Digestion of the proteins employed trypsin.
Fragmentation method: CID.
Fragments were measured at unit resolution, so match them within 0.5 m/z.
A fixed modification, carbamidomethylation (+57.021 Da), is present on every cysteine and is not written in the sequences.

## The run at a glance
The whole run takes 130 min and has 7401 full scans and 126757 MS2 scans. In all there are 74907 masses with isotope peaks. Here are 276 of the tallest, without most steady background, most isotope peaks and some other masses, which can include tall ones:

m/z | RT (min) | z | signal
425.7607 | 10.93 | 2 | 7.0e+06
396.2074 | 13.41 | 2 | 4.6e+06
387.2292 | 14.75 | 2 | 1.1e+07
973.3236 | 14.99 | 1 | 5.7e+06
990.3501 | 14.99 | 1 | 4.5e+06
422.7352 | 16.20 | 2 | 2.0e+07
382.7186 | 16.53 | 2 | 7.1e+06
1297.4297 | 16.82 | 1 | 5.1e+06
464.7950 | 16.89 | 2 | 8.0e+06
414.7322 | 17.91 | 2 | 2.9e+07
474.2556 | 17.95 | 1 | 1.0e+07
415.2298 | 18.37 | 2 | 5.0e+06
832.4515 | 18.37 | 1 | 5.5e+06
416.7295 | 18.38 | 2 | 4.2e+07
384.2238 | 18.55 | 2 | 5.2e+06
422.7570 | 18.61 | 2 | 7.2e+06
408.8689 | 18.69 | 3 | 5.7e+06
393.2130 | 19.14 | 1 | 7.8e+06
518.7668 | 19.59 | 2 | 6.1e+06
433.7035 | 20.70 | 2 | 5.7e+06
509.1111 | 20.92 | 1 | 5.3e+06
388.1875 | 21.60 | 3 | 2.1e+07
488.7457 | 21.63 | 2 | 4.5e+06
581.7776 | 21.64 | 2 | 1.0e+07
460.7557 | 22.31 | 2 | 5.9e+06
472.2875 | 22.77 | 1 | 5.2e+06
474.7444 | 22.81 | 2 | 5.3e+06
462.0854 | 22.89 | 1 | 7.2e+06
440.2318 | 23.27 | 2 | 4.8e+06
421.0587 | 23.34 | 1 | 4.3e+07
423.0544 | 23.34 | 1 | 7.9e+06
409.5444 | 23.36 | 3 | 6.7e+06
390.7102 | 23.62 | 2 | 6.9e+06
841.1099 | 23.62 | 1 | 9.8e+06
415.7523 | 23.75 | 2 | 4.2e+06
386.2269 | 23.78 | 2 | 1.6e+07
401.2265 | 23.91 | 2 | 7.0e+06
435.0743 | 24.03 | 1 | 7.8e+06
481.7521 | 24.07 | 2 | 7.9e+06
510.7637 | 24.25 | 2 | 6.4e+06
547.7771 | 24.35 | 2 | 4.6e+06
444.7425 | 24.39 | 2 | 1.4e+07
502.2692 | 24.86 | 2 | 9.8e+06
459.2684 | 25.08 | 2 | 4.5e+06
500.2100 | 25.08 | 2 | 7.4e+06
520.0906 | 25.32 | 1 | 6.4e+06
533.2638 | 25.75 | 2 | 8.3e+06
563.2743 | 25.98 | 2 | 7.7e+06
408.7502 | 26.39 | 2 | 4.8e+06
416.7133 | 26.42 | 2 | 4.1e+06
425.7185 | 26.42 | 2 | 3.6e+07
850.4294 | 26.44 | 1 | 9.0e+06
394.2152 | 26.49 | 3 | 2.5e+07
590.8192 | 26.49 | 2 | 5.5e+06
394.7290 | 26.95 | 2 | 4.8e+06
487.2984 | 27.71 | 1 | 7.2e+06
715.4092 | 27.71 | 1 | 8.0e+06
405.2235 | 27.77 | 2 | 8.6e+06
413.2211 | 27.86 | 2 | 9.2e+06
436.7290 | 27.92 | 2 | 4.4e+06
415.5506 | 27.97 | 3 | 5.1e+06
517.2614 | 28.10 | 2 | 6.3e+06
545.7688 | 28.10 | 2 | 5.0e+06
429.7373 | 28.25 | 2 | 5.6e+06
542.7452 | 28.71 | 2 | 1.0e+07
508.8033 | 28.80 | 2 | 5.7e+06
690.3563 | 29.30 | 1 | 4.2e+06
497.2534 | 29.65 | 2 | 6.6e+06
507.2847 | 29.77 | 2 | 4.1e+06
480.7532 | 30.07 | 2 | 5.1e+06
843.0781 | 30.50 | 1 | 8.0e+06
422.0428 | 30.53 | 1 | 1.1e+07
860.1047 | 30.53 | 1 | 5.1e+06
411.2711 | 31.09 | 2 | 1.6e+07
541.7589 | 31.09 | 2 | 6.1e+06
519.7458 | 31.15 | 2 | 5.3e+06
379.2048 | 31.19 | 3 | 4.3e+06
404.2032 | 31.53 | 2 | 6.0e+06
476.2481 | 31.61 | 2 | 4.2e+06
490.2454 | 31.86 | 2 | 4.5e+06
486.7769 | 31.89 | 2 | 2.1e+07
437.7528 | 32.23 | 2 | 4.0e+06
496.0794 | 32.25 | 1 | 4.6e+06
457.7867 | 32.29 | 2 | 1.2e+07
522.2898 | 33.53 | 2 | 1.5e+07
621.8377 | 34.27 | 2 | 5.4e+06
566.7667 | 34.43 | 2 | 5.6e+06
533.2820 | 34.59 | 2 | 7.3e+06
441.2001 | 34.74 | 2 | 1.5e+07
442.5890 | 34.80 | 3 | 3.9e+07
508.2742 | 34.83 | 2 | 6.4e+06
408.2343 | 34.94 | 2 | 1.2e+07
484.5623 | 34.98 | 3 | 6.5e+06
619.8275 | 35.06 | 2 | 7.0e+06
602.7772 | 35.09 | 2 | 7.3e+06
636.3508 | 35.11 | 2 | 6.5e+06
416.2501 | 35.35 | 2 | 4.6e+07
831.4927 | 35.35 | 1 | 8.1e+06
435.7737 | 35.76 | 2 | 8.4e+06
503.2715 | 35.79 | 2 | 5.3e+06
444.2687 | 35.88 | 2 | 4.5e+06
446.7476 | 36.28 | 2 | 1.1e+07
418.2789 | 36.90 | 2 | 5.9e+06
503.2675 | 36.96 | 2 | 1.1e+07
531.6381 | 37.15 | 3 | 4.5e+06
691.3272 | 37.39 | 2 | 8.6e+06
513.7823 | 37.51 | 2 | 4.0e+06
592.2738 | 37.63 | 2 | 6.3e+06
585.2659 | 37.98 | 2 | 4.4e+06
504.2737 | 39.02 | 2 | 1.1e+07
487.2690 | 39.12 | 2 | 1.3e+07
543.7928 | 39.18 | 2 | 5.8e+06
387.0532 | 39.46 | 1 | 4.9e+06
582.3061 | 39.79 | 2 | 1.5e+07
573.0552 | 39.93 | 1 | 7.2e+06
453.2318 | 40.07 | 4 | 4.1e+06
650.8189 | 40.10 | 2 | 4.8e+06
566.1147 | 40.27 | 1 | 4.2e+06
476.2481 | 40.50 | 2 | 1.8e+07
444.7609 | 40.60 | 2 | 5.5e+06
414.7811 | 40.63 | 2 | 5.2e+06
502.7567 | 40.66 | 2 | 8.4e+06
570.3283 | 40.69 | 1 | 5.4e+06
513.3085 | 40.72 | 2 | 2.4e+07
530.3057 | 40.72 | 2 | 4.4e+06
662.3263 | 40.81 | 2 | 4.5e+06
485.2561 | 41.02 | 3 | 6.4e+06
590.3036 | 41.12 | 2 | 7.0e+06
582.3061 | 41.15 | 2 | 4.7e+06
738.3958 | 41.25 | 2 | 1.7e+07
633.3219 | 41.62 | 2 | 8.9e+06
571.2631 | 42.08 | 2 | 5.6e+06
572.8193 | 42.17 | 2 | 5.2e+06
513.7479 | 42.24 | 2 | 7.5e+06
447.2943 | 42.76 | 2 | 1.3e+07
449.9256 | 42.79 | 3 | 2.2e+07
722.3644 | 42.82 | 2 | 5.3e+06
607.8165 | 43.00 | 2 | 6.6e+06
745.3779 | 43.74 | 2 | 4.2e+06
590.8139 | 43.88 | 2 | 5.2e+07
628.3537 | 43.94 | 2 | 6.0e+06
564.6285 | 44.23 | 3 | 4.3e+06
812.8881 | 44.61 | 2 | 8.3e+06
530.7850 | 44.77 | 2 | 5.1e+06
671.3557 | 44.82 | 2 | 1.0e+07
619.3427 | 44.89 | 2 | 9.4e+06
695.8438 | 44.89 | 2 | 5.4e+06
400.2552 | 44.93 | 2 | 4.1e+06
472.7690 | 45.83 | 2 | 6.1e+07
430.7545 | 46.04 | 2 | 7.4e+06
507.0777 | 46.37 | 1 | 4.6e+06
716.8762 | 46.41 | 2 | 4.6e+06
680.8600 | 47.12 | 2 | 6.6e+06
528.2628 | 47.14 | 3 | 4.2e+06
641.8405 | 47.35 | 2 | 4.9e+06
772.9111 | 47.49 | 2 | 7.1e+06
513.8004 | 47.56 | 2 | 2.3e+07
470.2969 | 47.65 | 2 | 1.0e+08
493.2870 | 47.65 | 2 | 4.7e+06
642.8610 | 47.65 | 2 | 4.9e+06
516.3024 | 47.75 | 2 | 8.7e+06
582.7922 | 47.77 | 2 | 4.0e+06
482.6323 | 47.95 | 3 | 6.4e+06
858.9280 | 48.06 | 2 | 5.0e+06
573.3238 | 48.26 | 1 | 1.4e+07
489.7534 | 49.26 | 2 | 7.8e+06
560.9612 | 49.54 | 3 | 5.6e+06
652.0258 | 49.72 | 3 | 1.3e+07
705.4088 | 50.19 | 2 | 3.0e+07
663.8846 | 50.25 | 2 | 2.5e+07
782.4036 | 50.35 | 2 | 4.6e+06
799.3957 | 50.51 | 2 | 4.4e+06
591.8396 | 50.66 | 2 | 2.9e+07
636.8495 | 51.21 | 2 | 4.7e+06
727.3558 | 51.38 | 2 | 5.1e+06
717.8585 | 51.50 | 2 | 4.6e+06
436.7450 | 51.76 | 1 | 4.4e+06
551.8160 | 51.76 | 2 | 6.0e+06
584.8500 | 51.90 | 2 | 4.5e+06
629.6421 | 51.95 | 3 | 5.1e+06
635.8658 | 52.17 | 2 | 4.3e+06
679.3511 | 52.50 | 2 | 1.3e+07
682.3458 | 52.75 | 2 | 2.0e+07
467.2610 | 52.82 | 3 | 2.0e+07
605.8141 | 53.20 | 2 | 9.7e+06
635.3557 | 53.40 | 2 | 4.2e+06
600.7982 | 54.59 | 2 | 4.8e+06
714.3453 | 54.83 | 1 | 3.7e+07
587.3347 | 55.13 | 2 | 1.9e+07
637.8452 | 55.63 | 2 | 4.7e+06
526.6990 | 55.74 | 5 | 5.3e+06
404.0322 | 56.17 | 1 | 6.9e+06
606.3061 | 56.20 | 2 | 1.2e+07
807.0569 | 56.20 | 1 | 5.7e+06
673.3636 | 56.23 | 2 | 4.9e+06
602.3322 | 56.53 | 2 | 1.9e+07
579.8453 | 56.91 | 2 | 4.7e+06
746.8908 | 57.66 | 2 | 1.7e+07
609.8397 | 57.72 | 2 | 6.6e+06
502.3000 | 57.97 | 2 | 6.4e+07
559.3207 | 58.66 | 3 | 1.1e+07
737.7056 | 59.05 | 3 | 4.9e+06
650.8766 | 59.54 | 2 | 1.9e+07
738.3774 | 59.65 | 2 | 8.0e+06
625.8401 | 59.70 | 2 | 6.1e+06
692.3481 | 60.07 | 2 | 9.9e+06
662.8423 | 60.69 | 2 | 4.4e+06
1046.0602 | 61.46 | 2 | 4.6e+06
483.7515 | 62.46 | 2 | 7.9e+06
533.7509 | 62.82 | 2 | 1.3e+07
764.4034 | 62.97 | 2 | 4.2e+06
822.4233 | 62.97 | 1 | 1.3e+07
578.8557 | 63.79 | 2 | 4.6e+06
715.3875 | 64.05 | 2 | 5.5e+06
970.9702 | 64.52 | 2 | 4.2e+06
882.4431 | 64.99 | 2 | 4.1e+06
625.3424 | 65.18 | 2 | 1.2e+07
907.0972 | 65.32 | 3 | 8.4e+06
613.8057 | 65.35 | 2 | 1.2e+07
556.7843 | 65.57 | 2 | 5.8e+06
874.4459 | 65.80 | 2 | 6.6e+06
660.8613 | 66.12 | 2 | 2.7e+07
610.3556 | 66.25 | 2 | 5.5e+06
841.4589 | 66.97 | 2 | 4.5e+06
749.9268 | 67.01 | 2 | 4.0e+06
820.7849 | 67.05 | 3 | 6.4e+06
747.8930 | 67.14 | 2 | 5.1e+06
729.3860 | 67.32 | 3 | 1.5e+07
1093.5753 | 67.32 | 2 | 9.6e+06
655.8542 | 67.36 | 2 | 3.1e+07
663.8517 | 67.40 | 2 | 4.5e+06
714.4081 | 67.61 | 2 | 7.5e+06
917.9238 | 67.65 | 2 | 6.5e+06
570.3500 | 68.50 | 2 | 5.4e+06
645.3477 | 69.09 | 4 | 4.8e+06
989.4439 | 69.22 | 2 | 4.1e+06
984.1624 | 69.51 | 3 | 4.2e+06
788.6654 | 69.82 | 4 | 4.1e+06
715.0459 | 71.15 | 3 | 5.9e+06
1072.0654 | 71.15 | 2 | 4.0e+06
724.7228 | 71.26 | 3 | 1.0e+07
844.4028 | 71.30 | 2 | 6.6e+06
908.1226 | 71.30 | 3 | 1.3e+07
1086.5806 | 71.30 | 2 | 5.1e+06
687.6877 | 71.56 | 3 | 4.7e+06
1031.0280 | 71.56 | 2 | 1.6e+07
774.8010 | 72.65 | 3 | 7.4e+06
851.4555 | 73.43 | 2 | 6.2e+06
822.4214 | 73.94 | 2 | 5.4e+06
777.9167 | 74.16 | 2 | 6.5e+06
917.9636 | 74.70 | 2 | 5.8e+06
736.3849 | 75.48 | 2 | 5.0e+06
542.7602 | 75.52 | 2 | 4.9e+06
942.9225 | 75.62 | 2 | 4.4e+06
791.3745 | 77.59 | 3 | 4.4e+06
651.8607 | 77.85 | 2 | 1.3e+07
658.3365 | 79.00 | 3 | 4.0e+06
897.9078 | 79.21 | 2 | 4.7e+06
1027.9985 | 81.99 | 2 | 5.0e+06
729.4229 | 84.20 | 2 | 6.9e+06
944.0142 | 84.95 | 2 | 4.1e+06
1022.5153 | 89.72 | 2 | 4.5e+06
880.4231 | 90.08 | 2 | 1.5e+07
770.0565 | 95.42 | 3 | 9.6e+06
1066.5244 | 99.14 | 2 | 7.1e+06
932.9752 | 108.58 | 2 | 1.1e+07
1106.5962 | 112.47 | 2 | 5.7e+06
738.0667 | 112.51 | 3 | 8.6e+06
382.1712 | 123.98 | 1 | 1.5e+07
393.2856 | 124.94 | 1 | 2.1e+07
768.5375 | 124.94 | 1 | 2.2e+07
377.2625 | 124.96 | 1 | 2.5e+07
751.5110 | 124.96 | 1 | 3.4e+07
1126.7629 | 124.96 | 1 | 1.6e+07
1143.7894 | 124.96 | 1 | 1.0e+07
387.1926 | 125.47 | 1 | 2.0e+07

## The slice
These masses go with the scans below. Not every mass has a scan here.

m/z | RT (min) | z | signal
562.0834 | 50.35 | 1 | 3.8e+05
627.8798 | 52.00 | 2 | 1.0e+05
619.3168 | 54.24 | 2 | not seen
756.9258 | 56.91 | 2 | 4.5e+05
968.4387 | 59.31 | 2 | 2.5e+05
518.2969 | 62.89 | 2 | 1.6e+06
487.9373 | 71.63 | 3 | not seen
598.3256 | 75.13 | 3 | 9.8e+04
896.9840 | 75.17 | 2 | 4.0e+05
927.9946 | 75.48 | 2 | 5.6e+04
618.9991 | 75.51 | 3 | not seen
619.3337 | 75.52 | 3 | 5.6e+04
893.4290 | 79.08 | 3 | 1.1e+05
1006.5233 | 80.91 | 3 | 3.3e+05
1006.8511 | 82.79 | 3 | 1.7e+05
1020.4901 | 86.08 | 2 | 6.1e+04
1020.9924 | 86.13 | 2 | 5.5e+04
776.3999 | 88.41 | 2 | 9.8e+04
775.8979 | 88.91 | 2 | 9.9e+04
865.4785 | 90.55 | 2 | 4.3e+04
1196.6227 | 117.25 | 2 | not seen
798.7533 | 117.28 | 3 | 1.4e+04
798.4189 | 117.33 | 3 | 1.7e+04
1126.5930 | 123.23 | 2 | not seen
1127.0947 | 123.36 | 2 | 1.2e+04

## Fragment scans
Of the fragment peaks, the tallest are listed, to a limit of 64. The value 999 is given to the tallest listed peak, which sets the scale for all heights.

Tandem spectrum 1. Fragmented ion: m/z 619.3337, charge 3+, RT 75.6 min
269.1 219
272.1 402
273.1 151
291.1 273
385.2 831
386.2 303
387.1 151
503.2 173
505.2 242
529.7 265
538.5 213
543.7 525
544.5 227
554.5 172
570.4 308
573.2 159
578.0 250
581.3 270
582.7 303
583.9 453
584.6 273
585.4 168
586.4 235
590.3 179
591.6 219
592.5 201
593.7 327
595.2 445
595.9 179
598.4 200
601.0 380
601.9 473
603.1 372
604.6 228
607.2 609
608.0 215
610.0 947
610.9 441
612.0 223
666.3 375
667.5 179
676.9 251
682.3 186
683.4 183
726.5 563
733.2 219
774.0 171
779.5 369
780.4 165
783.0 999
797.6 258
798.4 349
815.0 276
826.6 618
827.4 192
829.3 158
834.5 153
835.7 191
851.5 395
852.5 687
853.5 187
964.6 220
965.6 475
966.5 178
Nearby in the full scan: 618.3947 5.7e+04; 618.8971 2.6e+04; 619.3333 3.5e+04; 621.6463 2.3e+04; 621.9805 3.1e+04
Peak assignments:
ion	m/z
y3 +SGK	291.1
y5 +VI	503.2
y6 +Y	666.3
y7 +L	779.5
y11++	598.4
y15++	798.4
b11++	595.2
b12++ +Y	676.9
b13++ +V	726.5
b14++ +I	783.0
b15++ +S	826.6
b11-H2O++	586.4
y6 13C	667.5
y7 13C	780.4
Best hit: IFSSPQESSLLYVISGK via the M+1 peak
Match probability: 90%
Could also be: none close

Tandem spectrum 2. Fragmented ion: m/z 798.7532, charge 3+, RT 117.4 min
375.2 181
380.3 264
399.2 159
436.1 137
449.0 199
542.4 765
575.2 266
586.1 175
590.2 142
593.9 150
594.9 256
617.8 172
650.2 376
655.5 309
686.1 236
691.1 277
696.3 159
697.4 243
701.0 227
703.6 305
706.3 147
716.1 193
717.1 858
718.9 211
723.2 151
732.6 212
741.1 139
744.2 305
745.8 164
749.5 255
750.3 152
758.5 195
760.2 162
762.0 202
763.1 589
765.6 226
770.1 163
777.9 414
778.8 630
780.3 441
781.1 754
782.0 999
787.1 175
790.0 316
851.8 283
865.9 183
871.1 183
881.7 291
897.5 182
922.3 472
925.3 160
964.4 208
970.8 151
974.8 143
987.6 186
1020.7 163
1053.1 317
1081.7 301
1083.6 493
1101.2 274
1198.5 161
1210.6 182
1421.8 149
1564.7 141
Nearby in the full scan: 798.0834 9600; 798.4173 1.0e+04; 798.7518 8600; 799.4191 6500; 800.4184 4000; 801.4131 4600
Peak assignments:
ion	m/z
y3 +SLR	375.2
y5 +EA	575.2
y10	1083.6
y10++	542.4
y13++ +LDV	706.3
y14++ +S	749.5
y15++ +G	777.9
y16++ +F	851.8
b6	691.1
b11	1210.6
b12++ +V	655.5
b13++ +P	703.6
b14++ +L	760.2
b20++	1053.1
b9-H2O	964.4
b15-H2O++	787.1
Best hit: DVTDFLFGSLDVPLANLEASLR via the M+2 peak
Match probability: 90%
Could also be: none close

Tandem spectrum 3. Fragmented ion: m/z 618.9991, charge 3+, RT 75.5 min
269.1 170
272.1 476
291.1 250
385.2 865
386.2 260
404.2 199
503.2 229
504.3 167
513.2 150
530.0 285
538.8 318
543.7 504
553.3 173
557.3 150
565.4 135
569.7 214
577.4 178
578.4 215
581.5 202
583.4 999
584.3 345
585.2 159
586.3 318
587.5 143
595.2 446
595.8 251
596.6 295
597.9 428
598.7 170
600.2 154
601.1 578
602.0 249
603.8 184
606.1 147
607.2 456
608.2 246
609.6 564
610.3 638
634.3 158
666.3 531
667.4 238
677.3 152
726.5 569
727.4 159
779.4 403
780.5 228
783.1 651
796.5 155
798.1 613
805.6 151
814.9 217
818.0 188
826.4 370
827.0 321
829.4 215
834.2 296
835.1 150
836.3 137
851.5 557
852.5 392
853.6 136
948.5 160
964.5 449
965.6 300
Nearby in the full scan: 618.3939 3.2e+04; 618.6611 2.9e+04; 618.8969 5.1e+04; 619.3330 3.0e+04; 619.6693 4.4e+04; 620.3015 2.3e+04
Peak assignments:
ion	m/z
y3 +SGK	291.1
y4 +I	404.2
y5 +V	503.2
y6 +Y	666.3
y7 +L	779.4
y15++	798.1
b10++	538.8
b11++ +L	595.2
b13++ +YV	726.5
b14++ +I	783.1
b15++ +S	826.4
b10-H2O++	530.0
b11-H2O++	586.3
y6 13C	667.4
y7 13C	780.5
Best hit: IFSSPQESSLLYVISGK
Match probability: 90%
Could also be: none close

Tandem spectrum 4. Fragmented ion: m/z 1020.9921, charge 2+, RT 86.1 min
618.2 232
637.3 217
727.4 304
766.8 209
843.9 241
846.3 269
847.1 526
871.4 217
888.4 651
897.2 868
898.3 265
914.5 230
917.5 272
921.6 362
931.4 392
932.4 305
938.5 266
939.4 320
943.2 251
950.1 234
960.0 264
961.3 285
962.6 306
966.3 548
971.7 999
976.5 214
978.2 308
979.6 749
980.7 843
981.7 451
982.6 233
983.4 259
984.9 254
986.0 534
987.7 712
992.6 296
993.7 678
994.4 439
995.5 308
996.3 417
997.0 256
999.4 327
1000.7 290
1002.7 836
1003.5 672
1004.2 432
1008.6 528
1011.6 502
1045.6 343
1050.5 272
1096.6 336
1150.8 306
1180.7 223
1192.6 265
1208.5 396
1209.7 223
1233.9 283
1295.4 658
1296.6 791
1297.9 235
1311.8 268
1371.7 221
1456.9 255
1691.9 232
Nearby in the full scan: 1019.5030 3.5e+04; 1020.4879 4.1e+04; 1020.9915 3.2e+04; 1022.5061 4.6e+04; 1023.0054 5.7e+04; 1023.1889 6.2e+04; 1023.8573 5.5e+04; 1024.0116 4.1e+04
Peak assignments:
ion	m/z
y5	618.2
y8 +SLI	931.4
y9 +N	1045.6
y10 +Y	1208.5
y11 +S	1295.4
y15	1691.9
y15++	846.3
y16++ +T	897.2
y8-NH3	914.5
parent-H2O++	1011.6
y10 13C	1209.7
Best hit: SCTPDALSYNSLIDWLGK via the M+1 peak
Match probability: 90%
Could also be: none close

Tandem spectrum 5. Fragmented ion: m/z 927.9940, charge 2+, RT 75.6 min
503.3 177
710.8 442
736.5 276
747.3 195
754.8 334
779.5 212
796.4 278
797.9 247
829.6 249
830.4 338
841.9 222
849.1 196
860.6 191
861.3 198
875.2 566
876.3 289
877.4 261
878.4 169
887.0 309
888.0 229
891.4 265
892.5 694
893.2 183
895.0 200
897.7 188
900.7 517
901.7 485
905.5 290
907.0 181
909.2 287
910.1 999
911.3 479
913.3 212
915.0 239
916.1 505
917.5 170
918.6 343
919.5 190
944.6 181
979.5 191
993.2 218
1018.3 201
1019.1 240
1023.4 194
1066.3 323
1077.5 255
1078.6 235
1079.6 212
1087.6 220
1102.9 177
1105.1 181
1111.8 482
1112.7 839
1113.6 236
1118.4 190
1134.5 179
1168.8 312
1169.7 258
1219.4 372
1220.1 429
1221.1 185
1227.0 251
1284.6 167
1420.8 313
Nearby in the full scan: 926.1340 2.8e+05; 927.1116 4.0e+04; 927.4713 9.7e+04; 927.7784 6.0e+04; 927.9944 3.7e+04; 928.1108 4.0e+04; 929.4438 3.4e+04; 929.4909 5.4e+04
Same neutral mass as scan 3, at another charge and at about the same time. Recurring here: scan 3's y5, y7 and y15++.
Peak assignments:
ion	m/z
y5	503.3
y7 +LY	779.5
y8 +L	892.5
y9 +S	979.5
y10 +S	1066.3
y13 +PQE	1420.8
y13++	710.8
y14++ +S	754.8
y15++ +S	797.9
parent-H2O++	918.6
Best hit: IFSSPQESSLLYVISGK
Match probability: 99%
Could also be: none close

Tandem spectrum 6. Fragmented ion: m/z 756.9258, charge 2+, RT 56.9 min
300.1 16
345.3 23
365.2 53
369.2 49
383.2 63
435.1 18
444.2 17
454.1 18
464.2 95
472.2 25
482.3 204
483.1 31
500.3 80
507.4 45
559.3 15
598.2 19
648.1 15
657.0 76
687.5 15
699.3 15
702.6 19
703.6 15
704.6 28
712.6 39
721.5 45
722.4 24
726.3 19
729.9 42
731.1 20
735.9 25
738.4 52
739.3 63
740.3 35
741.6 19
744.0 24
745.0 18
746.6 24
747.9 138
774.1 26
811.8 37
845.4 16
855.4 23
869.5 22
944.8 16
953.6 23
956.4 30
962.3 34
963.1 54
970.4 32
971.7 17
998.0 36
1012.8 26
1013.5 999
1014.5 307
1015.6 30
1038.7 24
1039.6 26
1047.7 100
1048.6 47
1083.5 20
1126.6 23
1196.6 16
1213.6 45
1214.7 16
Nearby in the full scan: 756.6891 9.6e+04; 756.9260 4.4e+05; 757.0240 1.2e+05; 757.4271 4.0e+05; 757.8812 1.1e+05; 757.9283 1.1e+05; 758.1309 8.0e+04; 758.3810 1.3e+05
Peak assignments:
ion	m/z
y10	1013.5
y10++	507.4
y11 +I	1126.6
y12 +S	1213.6
y13++ +V	657.0
b5	500.3
y8-H2O	738.4
b4-H2O	369.2
b5-H2O	482.3
a5	472.2
parent-H2O++	747.9
b5-H2O 13C	483.1
y10 13C	1014.5
y12 13C	1214.7
Best hit: TVVSIPCGPTALAVK
Match probability: 99%
Could also be: none close

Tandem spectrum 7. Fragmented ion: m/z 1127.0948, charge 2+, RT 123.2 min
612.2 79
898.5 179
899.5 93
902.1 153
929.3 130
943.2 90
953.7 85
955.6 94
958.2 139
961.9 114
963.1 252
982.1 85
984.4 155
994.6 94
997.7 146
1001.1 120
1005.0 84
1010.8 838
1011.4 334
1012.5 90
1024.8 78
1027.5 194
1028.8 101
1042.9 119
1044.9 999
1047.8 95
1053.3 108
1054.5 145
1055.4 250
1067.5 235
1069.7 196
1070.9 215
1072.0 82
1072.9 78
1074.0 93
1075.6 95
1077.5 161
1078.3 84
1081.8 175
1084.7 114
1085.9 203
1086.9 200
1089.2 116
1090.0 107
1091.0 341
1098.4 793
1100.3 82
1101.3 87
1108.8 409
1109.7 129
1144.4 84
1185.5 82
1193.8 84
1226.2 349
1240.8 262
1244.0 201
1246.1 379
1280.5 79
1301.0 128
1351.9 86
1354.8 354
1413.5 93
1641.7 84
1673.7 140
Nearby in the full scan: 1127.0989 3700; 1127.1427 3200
Peak assignments:
ion	m/z
y9	1069.7
y12 +IAT	1354.8
b6	612.2
b10	898.5
b11 +I	1011.4
b11-NH3	994.6
b11 13C	1012.5
Best hit: IAQDAITGGAIATAVEFINYLT via the M+1 peak
Match probability: 55%
Could also be: none close

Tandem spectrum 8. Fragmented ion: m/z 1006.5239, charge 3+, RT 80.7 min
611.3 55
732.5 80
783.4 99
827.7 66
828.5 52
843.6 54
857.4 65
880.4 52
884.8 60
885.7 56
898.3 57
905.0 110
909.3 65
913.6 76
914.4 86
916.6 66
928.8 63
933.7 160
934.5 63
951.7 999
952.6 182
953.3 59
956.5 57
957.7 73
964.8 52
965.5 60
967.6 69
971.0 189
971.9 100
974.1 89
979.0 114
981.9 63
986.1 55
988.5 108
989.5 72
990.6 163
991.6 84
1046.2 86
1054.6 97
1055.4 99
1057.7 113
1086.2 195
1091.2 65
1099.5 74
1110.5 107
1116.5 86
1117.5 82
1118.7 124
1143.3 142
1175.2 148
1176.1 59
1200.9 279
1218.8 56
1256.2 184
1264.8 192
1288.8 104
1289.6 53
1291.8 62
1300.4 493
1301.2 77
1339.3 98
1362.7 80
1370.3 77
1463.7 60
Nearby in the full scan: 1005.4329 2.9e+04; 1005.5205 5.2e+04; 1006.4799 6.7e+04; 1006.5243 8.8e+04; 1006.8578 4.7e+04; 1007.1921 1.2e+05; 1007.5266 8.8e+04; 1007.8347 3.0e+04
Peak assignments:
ion	m/z
y5	611.3
y7 +GD	783.4
y8 +D	898.3
y13	1463.7
y13++	732.5
y17++	951.7
y19++ +LV	1057.7
y20++ +G	1086.2
y21++ +N	1143.3
y22++ +D	1200.9
y23++ +Q	1264.8
y24++ +A	1300.4
y25+++ +I	905.0
b11	1116.5
y8-H2O	880.4
b11-NH3	1099.5
Best hit: YAAIAQDNGLVPIVEPEILLDGDHGIER
Match probability: 90%
Could also be: none close

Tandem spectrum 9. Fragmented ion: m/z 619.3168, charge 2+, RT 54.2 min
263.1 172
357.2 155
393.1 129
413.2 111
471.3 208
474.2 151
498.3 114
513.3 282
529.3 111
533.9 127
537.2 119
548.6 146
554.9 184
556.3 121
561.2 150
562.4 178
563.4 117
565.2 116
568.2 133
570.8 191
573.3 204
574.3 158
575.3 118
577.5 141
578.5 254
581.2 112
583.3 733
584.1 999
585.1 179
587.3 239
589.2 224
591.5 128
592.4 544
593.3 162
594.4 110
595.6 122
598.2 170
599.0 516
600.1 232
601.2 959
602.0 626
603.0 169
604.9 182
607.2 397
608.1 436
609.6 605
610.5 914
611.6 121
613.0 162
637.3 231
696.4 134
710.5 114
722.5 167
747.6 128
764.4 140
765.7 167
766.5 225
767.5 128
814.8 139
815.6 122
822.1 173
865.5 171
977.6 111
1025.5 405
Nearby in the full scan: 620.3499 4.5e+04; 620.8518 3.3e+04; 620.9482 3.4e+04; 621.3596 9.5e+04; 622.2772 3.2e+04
Peak assignments:
ion	m/z
y4	474.2
y5 +Y	637.3
y7 +DL	865.5
y8 +C	1025.5
y8++	513.3
b5	601.2
b6 +Y	764.4
b5-H2O	583.3
parent-H2O++	610.5
Best hit: LVCDLYALDR
Match probability: 98%
Could also be: none close

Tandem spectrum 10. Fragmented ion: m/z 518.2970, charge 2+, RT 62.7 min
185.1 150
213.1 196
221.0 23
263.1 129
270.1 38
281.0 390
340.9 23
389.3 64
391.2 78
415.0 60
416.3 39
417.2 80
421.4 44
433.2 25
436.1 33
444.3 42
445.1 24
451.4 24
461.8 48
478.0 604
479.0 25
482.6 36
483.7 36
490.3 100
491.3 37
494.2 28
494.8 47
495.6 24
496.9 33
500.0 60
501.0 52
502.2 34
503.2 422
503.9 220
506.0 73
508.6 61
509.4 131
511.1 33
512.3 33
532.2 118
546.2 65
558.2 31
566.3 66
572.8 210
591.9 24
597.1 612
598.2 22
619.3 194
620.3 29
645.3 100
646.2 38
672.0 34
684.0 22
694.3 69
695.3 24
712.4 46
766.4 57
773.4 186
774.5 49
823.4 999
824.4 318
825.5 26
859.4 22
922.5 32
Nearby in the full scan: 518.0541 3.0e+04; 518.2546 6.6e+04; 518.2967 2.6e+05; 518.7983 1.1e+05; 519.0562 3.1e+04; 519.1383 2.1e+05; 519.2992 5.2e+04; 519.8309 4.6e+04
Peak assignments:
ion	m/z
y2 +PF	263.1
y3 +K	391.2
y4 +V	490.3
y5 +E	619.3
y6 +F	766.4
y7 +G	823.4
y8 +V	922.5
b2 +IV	213.1
b3 +G	270.1
b4 +F	417.2
b5 +E	546.2
b6 +V	645.3
b7 +K	773.4
a2	185.1
a4	389.3
parent-H2O++	509.4
y4 13C	491.3
y5 13C	620.3
b6 13C	646.2
b7 13C	774.5
y7 13C	824.4
Best hit: IVGFEVKPF
Match probability: 99%
Could also be: none close

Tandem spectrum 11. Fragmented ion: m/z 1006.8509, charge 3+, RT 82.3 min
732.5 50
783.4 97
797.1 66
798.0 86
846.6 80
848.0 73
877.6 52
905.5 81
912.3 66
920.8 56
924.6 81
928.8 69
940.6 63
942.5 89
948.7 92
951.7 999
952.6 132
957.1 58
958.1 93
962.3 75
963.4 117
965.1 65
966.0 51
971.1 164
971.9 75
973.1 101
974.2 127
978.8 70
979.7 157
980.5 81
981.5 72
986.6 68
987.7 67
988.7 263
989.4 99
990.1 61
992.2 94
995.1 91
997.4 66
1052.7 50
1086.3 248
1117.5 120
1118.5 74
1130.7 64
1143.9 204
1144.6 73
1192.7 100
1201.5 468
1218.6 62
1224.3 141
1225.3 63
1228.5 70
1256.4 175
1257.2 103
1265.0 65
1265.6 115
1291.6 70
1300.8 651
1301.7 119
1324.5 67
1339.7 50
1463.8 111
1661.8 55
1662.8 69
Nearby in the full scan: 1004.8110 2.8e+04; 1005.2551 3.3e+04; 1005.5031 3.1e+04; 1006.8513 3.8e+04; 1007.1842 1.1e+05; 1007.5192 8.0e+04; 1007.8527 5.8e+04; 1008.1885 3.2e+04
Compared with scan 8, this peptide measures about 0.98 Da heavier. Recurring here: that scan's y7, y13, y13++, y17++, y20++ and y24++.
Peak assignments:
ion	m/z
y7	783.4
y13	1463.8
y13++	732.5
y14++ +E	797.1
y15++ +V	846.6
y17++ +PI	951.7
y20++ +GLV	1086.3
y21++ +N[Deamidated]	1143.9
y22++ +D	1201.5
y24++ +AQ	1300.8
b11	1117.5
y17-H2O++	942.5
y18-H2O++	992.2
b9 or y25+++	905.5
b11 13C	1118.5
Best hit: YAAIAQDN[Deamidated]GLVPIVEPEILLDGDHGIER
Match probability: 85%
Could also be: none close

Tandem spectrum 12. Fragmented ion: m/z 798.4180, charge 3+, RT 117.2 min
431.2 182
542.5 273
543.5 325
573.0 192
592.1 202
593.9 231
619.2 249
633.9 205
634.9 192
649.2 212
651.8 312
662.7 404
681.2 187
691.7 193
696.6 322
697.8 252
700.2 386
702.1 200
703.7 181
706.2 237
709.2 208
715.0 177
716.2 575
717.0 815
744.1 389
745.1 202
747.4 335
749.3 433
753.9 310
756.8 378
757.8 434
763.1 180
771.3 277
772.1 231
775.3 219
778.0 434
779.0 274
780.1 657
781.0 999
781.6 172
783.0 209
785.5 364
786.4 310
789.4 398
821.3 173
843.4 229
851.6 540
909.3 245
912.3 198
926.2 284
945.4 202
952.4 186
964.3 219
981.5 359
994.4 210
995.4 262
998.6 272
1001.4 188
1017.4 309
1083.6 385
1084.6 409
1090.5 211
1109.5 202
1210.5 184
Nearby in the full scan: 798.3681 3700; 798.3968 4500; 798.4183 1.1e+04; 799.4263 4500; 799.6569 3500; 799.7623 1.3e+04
Peak assignments:
ion	m/z
y10	1083.6
y10++	542.5
y11++ +V	592.1
y12++ +D	649.2
y13++ +L	706.2
y14++ +S	749.3
y15++ +G	778.0
y16++ +F	851.6
y18++ +FL	981.5
b4	431.2
b11	1210.5
b13++ +VP	703.7
b21++	1109.5
Best hit: DVTDFLFGSLDVPLANLEASLR via the M+1 peak
Match probability: 90%
Could also be: none close

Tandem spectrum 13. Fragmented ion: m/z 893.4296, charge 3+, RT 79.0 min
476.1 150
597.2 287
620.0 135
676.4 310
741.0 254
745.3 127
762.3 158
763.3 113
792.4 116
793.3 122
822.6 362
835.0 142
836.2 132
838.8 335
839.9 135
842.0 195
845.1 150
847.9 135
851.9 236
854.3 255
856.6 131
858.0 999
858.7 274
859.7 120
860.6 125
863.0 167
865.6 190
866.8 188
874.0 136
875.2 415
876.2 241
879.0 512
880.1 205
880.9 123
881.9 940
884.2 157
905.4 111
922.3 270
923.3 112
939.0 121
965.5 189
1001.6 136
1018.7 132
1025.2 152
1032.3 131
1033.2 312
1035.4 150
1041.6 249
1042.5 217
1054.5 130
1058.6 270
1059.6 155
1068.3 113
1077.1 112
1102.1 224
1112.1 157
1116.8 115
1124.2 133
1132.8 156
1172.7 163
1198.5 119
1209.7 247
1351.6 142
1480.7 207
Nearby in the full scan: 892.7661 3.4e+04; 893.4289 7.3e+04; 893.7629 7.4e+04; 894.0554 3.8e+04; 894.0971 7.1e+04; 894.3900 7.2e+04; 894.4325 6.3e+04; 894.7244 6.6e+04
Peak assignments:
ion	m/z
y7	762.3
y8 +C	922.3
y9 +L	1035.4
y10 +Y	1198.5
y18++	1041.6
y19++ +A	1077.1
b6	597.2
b12++	620.0
b13 +I	1351.6
b13++	676.4
b14 +E	1480.7
b14++	741.0
b15++ +Y	822.6
b16++ +L	879.0
y7-NH3	745.3
y8-NH3	905.4
y8 13C	923.3
Best hit: SPVLEAPAYNPVIEYLCNNGNTDK
Match probability: 90%
Could also be: none close

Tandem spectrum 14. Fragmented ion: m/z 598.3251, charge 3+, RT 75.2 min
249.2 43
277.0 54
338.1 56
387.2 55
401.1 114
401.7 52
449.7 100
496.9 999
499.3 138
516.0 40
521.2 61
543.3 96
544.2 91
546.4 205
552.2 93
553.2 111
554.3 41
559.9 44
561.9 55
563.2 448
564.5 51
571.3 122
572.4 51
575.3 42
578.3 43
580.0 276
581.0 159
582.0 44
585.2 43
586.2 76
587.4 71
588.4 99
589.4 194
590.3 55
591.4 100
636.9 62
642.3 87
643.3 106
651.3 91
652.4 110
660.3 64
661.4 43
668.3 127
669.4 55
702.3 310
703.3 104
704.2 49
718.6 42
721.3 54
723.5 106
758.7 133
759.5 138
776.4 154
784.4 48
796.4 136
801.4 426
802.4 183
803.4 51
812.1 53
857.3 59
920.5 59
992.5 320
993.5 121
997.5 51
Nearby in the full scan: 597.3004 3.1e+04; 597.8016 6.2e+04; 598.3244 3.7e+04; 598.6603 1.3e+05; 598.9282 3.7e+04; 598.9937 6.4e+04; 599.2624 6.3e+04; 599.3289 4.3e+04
Peak assignments:
ion	m/z
y5	521.2
y6 +F	668.3
y7 +Q	796.4
y9 +PV	992.5
y9++	496.9
y10++ +V	546.4
y13++ +PEQ	723.5
y14++ +A	758.7
b6	702.3
b7 +V	801.4
b8++ +P	449.7
b9 +V	997.5
b9++	499.3
b10++ +Q	563.2
b11++ +F	636.9
y6-NH3	651.3
b7-NH3	784.4
a2	249.2
y6 13C	669.4
b6 13C	703.3
b7 13C	802.4
y9 13C	993.5
Best hit: YIAPEQVPVQFGGLFK
Match probability: 90%
Could also be: none close

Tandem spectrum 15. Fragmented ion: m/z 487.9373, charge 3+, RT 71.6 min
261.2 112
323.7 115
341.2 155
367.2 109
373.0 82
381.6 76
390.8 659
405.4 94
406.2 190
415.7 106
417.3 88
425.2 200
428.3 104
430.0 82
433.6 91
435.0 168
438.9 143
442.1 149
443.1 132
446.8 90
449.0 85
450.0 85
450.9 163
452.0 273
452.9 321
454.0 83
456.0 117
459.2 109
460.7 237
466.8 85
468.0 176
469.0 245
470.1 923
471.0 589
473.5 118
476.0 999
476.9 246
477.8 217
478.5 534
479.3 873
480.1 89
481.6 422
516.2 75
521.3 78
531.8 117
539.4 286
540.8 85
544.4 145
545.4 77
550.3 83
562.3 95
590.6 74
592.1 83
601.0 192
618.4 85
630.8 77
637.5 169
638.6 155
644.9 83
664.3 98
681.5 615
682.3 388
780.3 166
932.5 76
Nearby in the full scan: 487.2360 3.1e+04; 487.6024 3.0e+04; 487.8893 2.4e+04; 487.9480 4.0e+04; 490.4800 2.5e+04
Peak assignments:
ion	m/z
y2 +NK	261.2
y4 +FL	521.3
y9++	539.4
b10++	544.4
b11++ +L	601.0
y6++ or b8++	390.8
y5 or b7	681.5
Best hit: QVGVPSLVCFLNK via the M+1 peak
Match probability: 99%
Could also be: none close

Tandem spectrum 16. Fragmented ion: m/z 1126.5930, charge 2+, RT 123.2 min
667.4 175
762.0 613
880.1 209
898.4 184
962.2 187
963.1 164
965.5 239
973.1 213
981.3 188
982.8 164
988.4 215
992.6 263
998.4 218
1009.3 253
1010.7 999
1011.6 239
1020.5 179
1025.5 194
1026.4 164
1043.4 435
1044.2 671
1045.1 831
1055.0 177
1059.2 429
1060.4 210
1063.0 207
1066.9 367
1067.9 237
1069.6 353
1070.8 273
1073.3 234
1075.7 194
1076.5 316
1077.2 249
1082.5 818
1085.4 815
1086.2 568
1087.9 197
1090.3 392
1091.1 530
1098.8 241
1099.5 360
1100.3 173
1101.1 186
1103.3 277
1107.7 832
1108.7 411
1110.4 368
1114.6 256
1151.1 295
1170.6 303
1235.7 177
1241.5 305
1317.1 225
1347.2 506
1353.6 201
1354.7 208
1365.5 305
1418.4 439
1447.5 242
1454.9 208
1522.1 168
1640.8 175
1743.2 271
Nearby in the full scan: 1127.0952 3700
Peak assignments:
ion	m/z
y8	998.4
y9 +A	1069.6
y10 +T	1170.6
y11 +A	1241.5
y12 +I	1354.7
y16	1640.8
b10	898.4
b12 +IA	1082.5
b15 +TAV	1353.6
Best hit: IAQDAITGGAIATAVEFINYLT
Match probability: 90%
Could also be: none close

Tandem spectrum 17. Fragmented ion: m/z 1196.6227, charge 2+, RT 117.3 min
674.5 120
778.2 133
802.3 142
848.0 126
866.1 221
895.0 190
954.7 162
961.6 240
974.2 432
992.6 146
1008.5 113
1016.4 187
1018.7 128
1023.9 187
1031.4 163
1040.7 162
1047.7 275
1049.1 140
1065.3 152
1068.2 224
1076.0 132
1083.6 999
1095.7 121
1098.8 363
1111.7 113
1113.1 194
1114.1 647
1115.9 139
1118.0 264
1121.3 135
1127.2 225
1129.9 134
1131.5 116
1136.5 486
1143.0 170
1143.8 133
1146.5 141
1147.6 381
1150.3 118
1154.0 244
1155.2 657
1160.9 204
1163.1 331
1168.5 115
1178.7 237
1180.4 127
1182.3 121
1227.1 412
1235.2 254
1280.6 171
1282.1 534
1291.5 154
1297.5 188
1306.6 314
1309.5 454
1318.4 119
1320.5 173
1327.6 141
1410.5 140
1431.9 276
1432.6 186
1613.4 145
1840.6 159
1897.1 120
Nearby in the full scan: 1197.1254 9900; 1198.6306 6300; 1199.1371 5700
Peak assignments:
ion	m/z
y7	802.3
y10 +PLA	1083.6
y12 +DV	1297.5
y13 +L	1410.5
y15++ +GS	778.2
b12	1309.5
y12-NH3	1280.6
b12-H2O	1291.5
y11 or a11	1182.3
Best hit: DVTDFLFGSLDVPLANLEASLR
Match probability: 90%
Could also be: none close

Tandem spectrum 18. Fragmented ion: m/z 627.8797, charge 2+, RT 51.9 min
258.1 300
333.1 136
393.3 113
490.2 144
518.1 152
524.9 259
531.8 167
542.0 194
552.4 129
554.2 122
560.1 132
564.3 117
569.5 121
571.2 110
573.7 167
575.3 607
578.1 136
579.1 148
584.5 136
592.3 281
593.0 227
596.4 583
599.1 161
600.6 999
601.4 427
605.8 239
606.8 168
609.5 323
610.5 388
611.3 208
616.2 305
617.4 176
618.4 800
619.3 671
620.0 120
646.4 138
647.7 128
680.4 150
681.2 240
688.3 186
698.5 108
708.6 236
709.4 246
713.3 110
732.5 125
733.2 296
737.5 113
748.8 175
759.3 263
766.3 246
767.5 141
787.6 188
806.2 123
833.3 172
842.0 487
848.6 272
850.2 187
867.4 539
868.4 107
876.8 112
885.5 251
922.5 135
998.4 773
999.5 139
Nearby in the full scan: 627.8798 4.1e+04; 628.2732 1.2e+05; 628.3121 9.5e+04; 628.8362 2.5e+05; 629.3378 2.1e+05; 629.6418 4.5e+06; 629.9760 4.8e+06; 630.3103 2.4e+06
Peak assignments:
ion	m/z
y3 +GTR	333.1
y5 +GQ	518.1
y6 +G	575.3
y7 +A	646.4
y8 +L	759.3
b6	609.5
b7 +A	680.4
b8 +G	737.5
b10 +GQ	922.5
parent-H2O++	618.4
Best hit: LAVVLLAGGQGTR
Match probability: 90%
Could also be: none close

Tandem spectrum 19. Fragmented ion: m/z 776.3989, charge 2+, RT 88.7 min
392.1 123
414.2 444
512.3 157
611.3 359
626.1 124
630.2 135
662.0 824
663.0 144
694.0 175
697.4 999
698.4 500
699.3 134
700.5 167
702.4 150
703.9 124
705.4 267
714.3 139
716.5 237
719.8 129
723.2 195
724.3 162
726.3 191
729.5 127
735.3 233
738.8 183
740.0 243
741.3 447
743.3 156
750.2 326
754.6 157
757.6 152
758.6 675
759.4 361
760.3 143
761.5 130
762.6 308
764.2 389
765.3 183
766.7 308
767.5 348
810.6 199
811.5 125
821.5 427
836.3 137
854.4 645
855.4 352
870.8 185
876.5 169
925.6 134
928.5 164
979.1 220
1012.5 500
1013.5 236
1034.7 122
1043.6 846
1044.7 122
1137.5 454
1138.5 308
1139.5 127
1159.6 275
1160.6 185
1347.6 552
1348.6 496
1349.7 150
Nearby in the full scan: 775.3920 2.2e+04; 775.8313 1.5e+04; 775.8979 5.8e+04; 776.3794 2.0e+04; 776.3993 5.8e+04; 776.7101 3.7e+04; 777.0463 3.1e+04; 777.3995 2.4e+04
Peak assignments:
ion	m/z
y4	414.2
y6 +PW	697.4
y7 +L	810.6
y8 +D	925.6
y9 +S	1012.5
y10 +F	1159.6
y11++ +Y	662.0
b3 +DIY	392.1
b6 +FSD	741.3
b7 +L	854.4
b9 +PW	1137.5
b11 +PI	1347.6
b7-H2O	836.3
parent-H2O++	766.7
y6 13C	698.4
y7 13C	811.5
b7 13C	855.4
y9 13C	1013.5
b9 13C	1138.5
y10 13C	1160.6
b11 13C	1348.6
Best hit: DIYFSDLPWPIGK via the M+1 peak
Match probability: 99%
Could also be: none close

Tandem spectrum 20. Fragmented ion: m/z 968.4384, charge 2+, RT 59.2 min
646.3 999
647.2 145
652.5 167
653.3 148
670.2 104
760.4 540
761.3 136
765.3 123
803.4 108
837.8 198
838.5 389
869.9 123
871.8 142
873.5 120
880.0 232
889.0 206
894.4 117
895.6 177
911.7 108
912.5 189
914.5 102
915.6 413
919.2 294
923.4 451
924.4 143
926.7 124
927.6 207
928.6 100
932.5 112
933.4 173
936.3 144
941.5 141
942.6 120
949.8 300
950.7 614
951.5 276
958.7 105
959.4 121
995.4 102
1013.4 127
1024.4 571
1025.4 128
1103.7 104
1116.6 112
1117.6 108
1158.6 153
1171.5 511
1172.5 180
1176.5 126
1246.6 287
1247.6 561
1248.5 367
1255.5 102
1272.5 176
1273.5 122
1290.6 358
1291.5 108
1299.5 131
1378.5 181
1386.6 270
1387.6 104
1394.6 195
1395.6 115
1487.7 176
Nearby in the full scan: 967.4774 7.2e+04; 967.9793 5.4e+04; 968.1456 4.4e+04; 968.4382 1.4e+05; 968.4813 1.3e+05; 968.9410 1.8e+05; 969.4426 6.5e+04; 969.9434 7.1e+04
Peak assignments:
ion	m/z
y6	646.3
y7 +N	760.4
y8 +Y	923.4
y9 +T	1024.4
y10 +F	1171.5
y11 +Q	1299.5
y12 +S	1386.6
y13 +T	1487.7
b7	765.3
b8 +F	912.5
b9 +T	1013.4
b10 +Y	1176.5
b11 +N	1290.6
b8-H2O	894.4
b9-H2O	995.4
b10-H2O	1158.6
b11-H2O	1272.5
parent-H2O++	959.4
y6 13C	647.2
y7 13C	761.3
y8 13C	924.4
y9 13C	1025.4
y10 13C	1172.5
b11 13C	1291.5
Best hit: YGLDTSQFTYNPSDATR
Match probability: 99%
Could also be: none close

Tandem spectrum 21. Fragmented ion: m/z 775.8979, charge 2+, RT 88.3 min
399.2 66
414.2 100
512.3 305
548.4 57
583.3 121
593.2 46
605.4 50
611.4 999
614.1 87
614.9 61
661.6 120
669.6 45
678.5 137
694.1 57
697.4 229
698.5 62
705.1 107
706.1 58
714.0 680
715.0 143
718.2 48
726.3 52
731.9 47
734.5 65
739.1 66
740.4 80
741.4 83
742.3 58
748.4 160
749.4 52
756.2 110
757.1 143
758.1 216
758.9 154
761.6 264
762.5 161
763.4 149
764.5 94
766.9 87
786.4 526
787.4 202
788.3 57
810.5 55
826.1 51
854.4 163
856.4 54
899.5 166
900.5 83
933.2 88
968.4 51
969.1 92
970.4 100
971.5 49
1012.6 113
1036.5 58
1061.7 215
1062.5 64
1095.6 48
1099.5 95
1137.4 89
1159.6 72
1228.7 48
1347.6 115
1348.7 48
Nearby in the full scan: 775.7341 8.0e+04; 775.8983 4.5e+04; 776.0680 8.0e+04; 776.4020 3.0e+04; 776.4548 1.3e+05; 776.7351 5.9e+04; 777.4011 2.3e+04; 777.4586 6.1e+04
Peak assignments:
ion	m/z
y4	414.2
y6 +PW	697.4
y7 +L	810.5
y9 +SD	1012.6
y10 +F	1159.6
b6	741.4
b7 +L	854.4
b9 +PW	1137.4
b11 +PI	1347.6
y5-NH3	583.3
parent-H2O++	766.9
y6 13C	698.5
b11 13C	1348.7
Best hit: DIYFSDLPWPIGK
Match probability: 90%
Could also be: none close

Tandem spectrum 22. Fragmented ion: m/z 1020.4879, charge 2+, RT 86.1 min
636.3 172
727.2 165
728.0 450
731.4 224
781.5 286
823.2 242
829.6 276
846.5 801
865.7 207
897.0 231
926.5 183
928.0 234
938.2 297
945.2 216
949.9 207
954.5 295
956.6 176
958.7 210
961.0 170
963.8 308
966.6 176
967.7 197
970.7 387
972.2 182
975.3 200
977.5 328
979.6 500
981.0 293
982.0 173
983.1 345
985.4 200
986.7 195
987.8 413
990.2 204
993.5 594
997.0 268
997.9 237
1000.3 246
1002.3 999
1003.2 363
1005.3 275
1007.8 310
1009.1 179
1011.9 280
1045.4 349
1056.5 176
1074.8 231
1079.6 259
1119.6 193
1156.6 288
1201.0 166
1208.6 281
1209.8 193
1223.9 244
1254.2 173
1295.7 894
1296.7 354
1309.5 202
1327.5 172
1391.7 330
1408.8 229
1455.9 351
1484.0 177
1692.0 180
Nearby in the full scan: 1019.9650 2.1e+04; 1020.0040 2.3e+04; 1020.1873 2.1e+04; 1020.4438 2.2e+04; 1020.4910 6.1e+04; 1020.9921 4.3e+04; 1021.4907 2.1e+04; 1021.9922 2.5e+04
Peak assignments:
ion	m/z
y6	731.4
y9 +NSL	1045.4
y10 +Y	1208.6
y11 +S	1295.7
y12 +L	1408.8
y15 +PDA	1692.0
y15++	846.5
y16++ +T	897.0
b12	1309.5
b7-H2O	727.2
y17++ or b9-H2O	977.5
y11 13C	1296.7
Best hit: SCTPDALSYNSLIDWLGK
Match probability: 90%
Could also be: none close

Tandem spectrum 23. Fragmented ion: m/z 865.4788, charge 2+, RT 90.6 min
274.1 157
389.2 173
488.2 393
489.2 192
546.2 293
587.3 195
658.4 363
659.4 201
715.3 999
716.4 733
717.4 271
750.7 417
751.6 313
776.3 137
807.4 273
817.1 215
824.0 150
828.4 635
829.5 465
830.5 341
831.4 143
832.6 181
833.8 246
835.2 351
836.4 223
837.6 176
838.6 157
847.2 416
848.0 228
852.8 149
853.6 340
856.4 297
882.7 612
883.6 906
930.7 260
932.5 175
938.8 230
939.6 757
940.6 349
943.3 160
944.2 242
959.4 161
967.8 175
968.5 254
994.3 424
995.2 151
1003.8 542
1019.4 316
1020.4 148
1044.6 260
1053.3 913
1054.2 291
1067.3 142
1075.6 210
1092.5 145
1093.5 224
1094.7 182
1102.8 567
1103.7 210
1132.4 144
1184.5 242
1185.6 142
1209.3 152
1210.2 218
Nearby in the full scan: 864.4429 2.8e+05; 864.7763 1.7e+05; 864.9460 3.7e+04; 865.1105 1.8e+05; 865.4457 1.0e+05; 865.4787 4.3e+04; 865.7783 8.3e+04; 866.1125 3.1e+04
Peak assignments:
ion	m/z
y4	546.2
y7 +CLI	932.5
y8 +S	1019.4
y9 +L	1132.4
b11	1184.5
parent-H2O++	856.4
y8 13C	1020.4
b11 13C	1185.6
Best hit: AVNSLLLSCLIEELR
Match probability: 90%
Could also be: none close

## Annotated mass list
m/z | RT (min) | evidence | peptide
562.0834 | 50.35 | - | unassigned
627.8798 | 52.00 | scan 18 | LAVVLLAGGQGTR
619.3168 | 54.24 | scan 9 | LVCDLYALDR
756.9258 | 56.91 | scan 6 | TVVSIPCGPTALAVK
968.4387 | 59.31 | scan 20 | YGLDTSQFTYNPSDATR
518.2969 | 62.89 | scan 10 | IVGFEVKPF
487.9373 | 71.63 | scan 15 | QVGVPSLVCFLNK via the M+1 peak
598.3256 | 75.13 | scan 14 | YIAPEQVPVQFGGLFK
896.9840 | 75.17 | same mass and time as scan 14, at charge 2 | YIAPEQVPVQFGGLFK
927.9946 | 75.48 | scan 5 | IFSSPQESSLLYVISGK
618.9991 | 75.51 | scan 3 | IFSSPQESSLLYVISGK
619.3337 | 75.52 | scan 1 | IFSSPQESSLLYVISGK via the M+1 peak
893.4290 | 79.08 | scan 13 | SPVLEAPAYNPVIEYLCNNGNTDK
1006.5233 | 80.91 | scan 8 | YAAIAQDNGLVPIVEPEILLDGDHGIER
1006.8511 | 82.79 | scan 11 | YAAIAQDN[Deamidated]GLVPIVEPEILLDGDHGIER
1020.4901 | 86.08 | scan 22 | SCTPDALSYNSLIDWLGK
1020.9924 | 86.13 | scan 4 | SCTPDALSYNSLIDWLGK via the M+1 peak
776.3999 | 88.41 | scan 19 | DIYFSDLPWPIGK via the M+1 peak
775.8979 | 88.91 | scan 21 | DIYFSDLPWPIGK
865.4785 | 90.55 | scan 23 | AVNSLLLSCLIEELR
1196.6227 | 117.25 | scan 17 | DVTDFLFGSLDVPLANLEASLR
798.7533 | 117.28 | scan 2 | DVTDFLFGSLDVPLANLEASLR via the M+2 peak
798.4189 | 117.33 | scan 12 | DVTDFLFGSLDVPLANLEASLR via the M+1 peak
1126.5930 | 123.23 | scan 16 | IAQDAITGGAIATAVEFINYLT
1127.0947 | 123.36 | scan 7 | IAQDAITGGAIATAVEFINYLT via the M+1 peak (uncertain)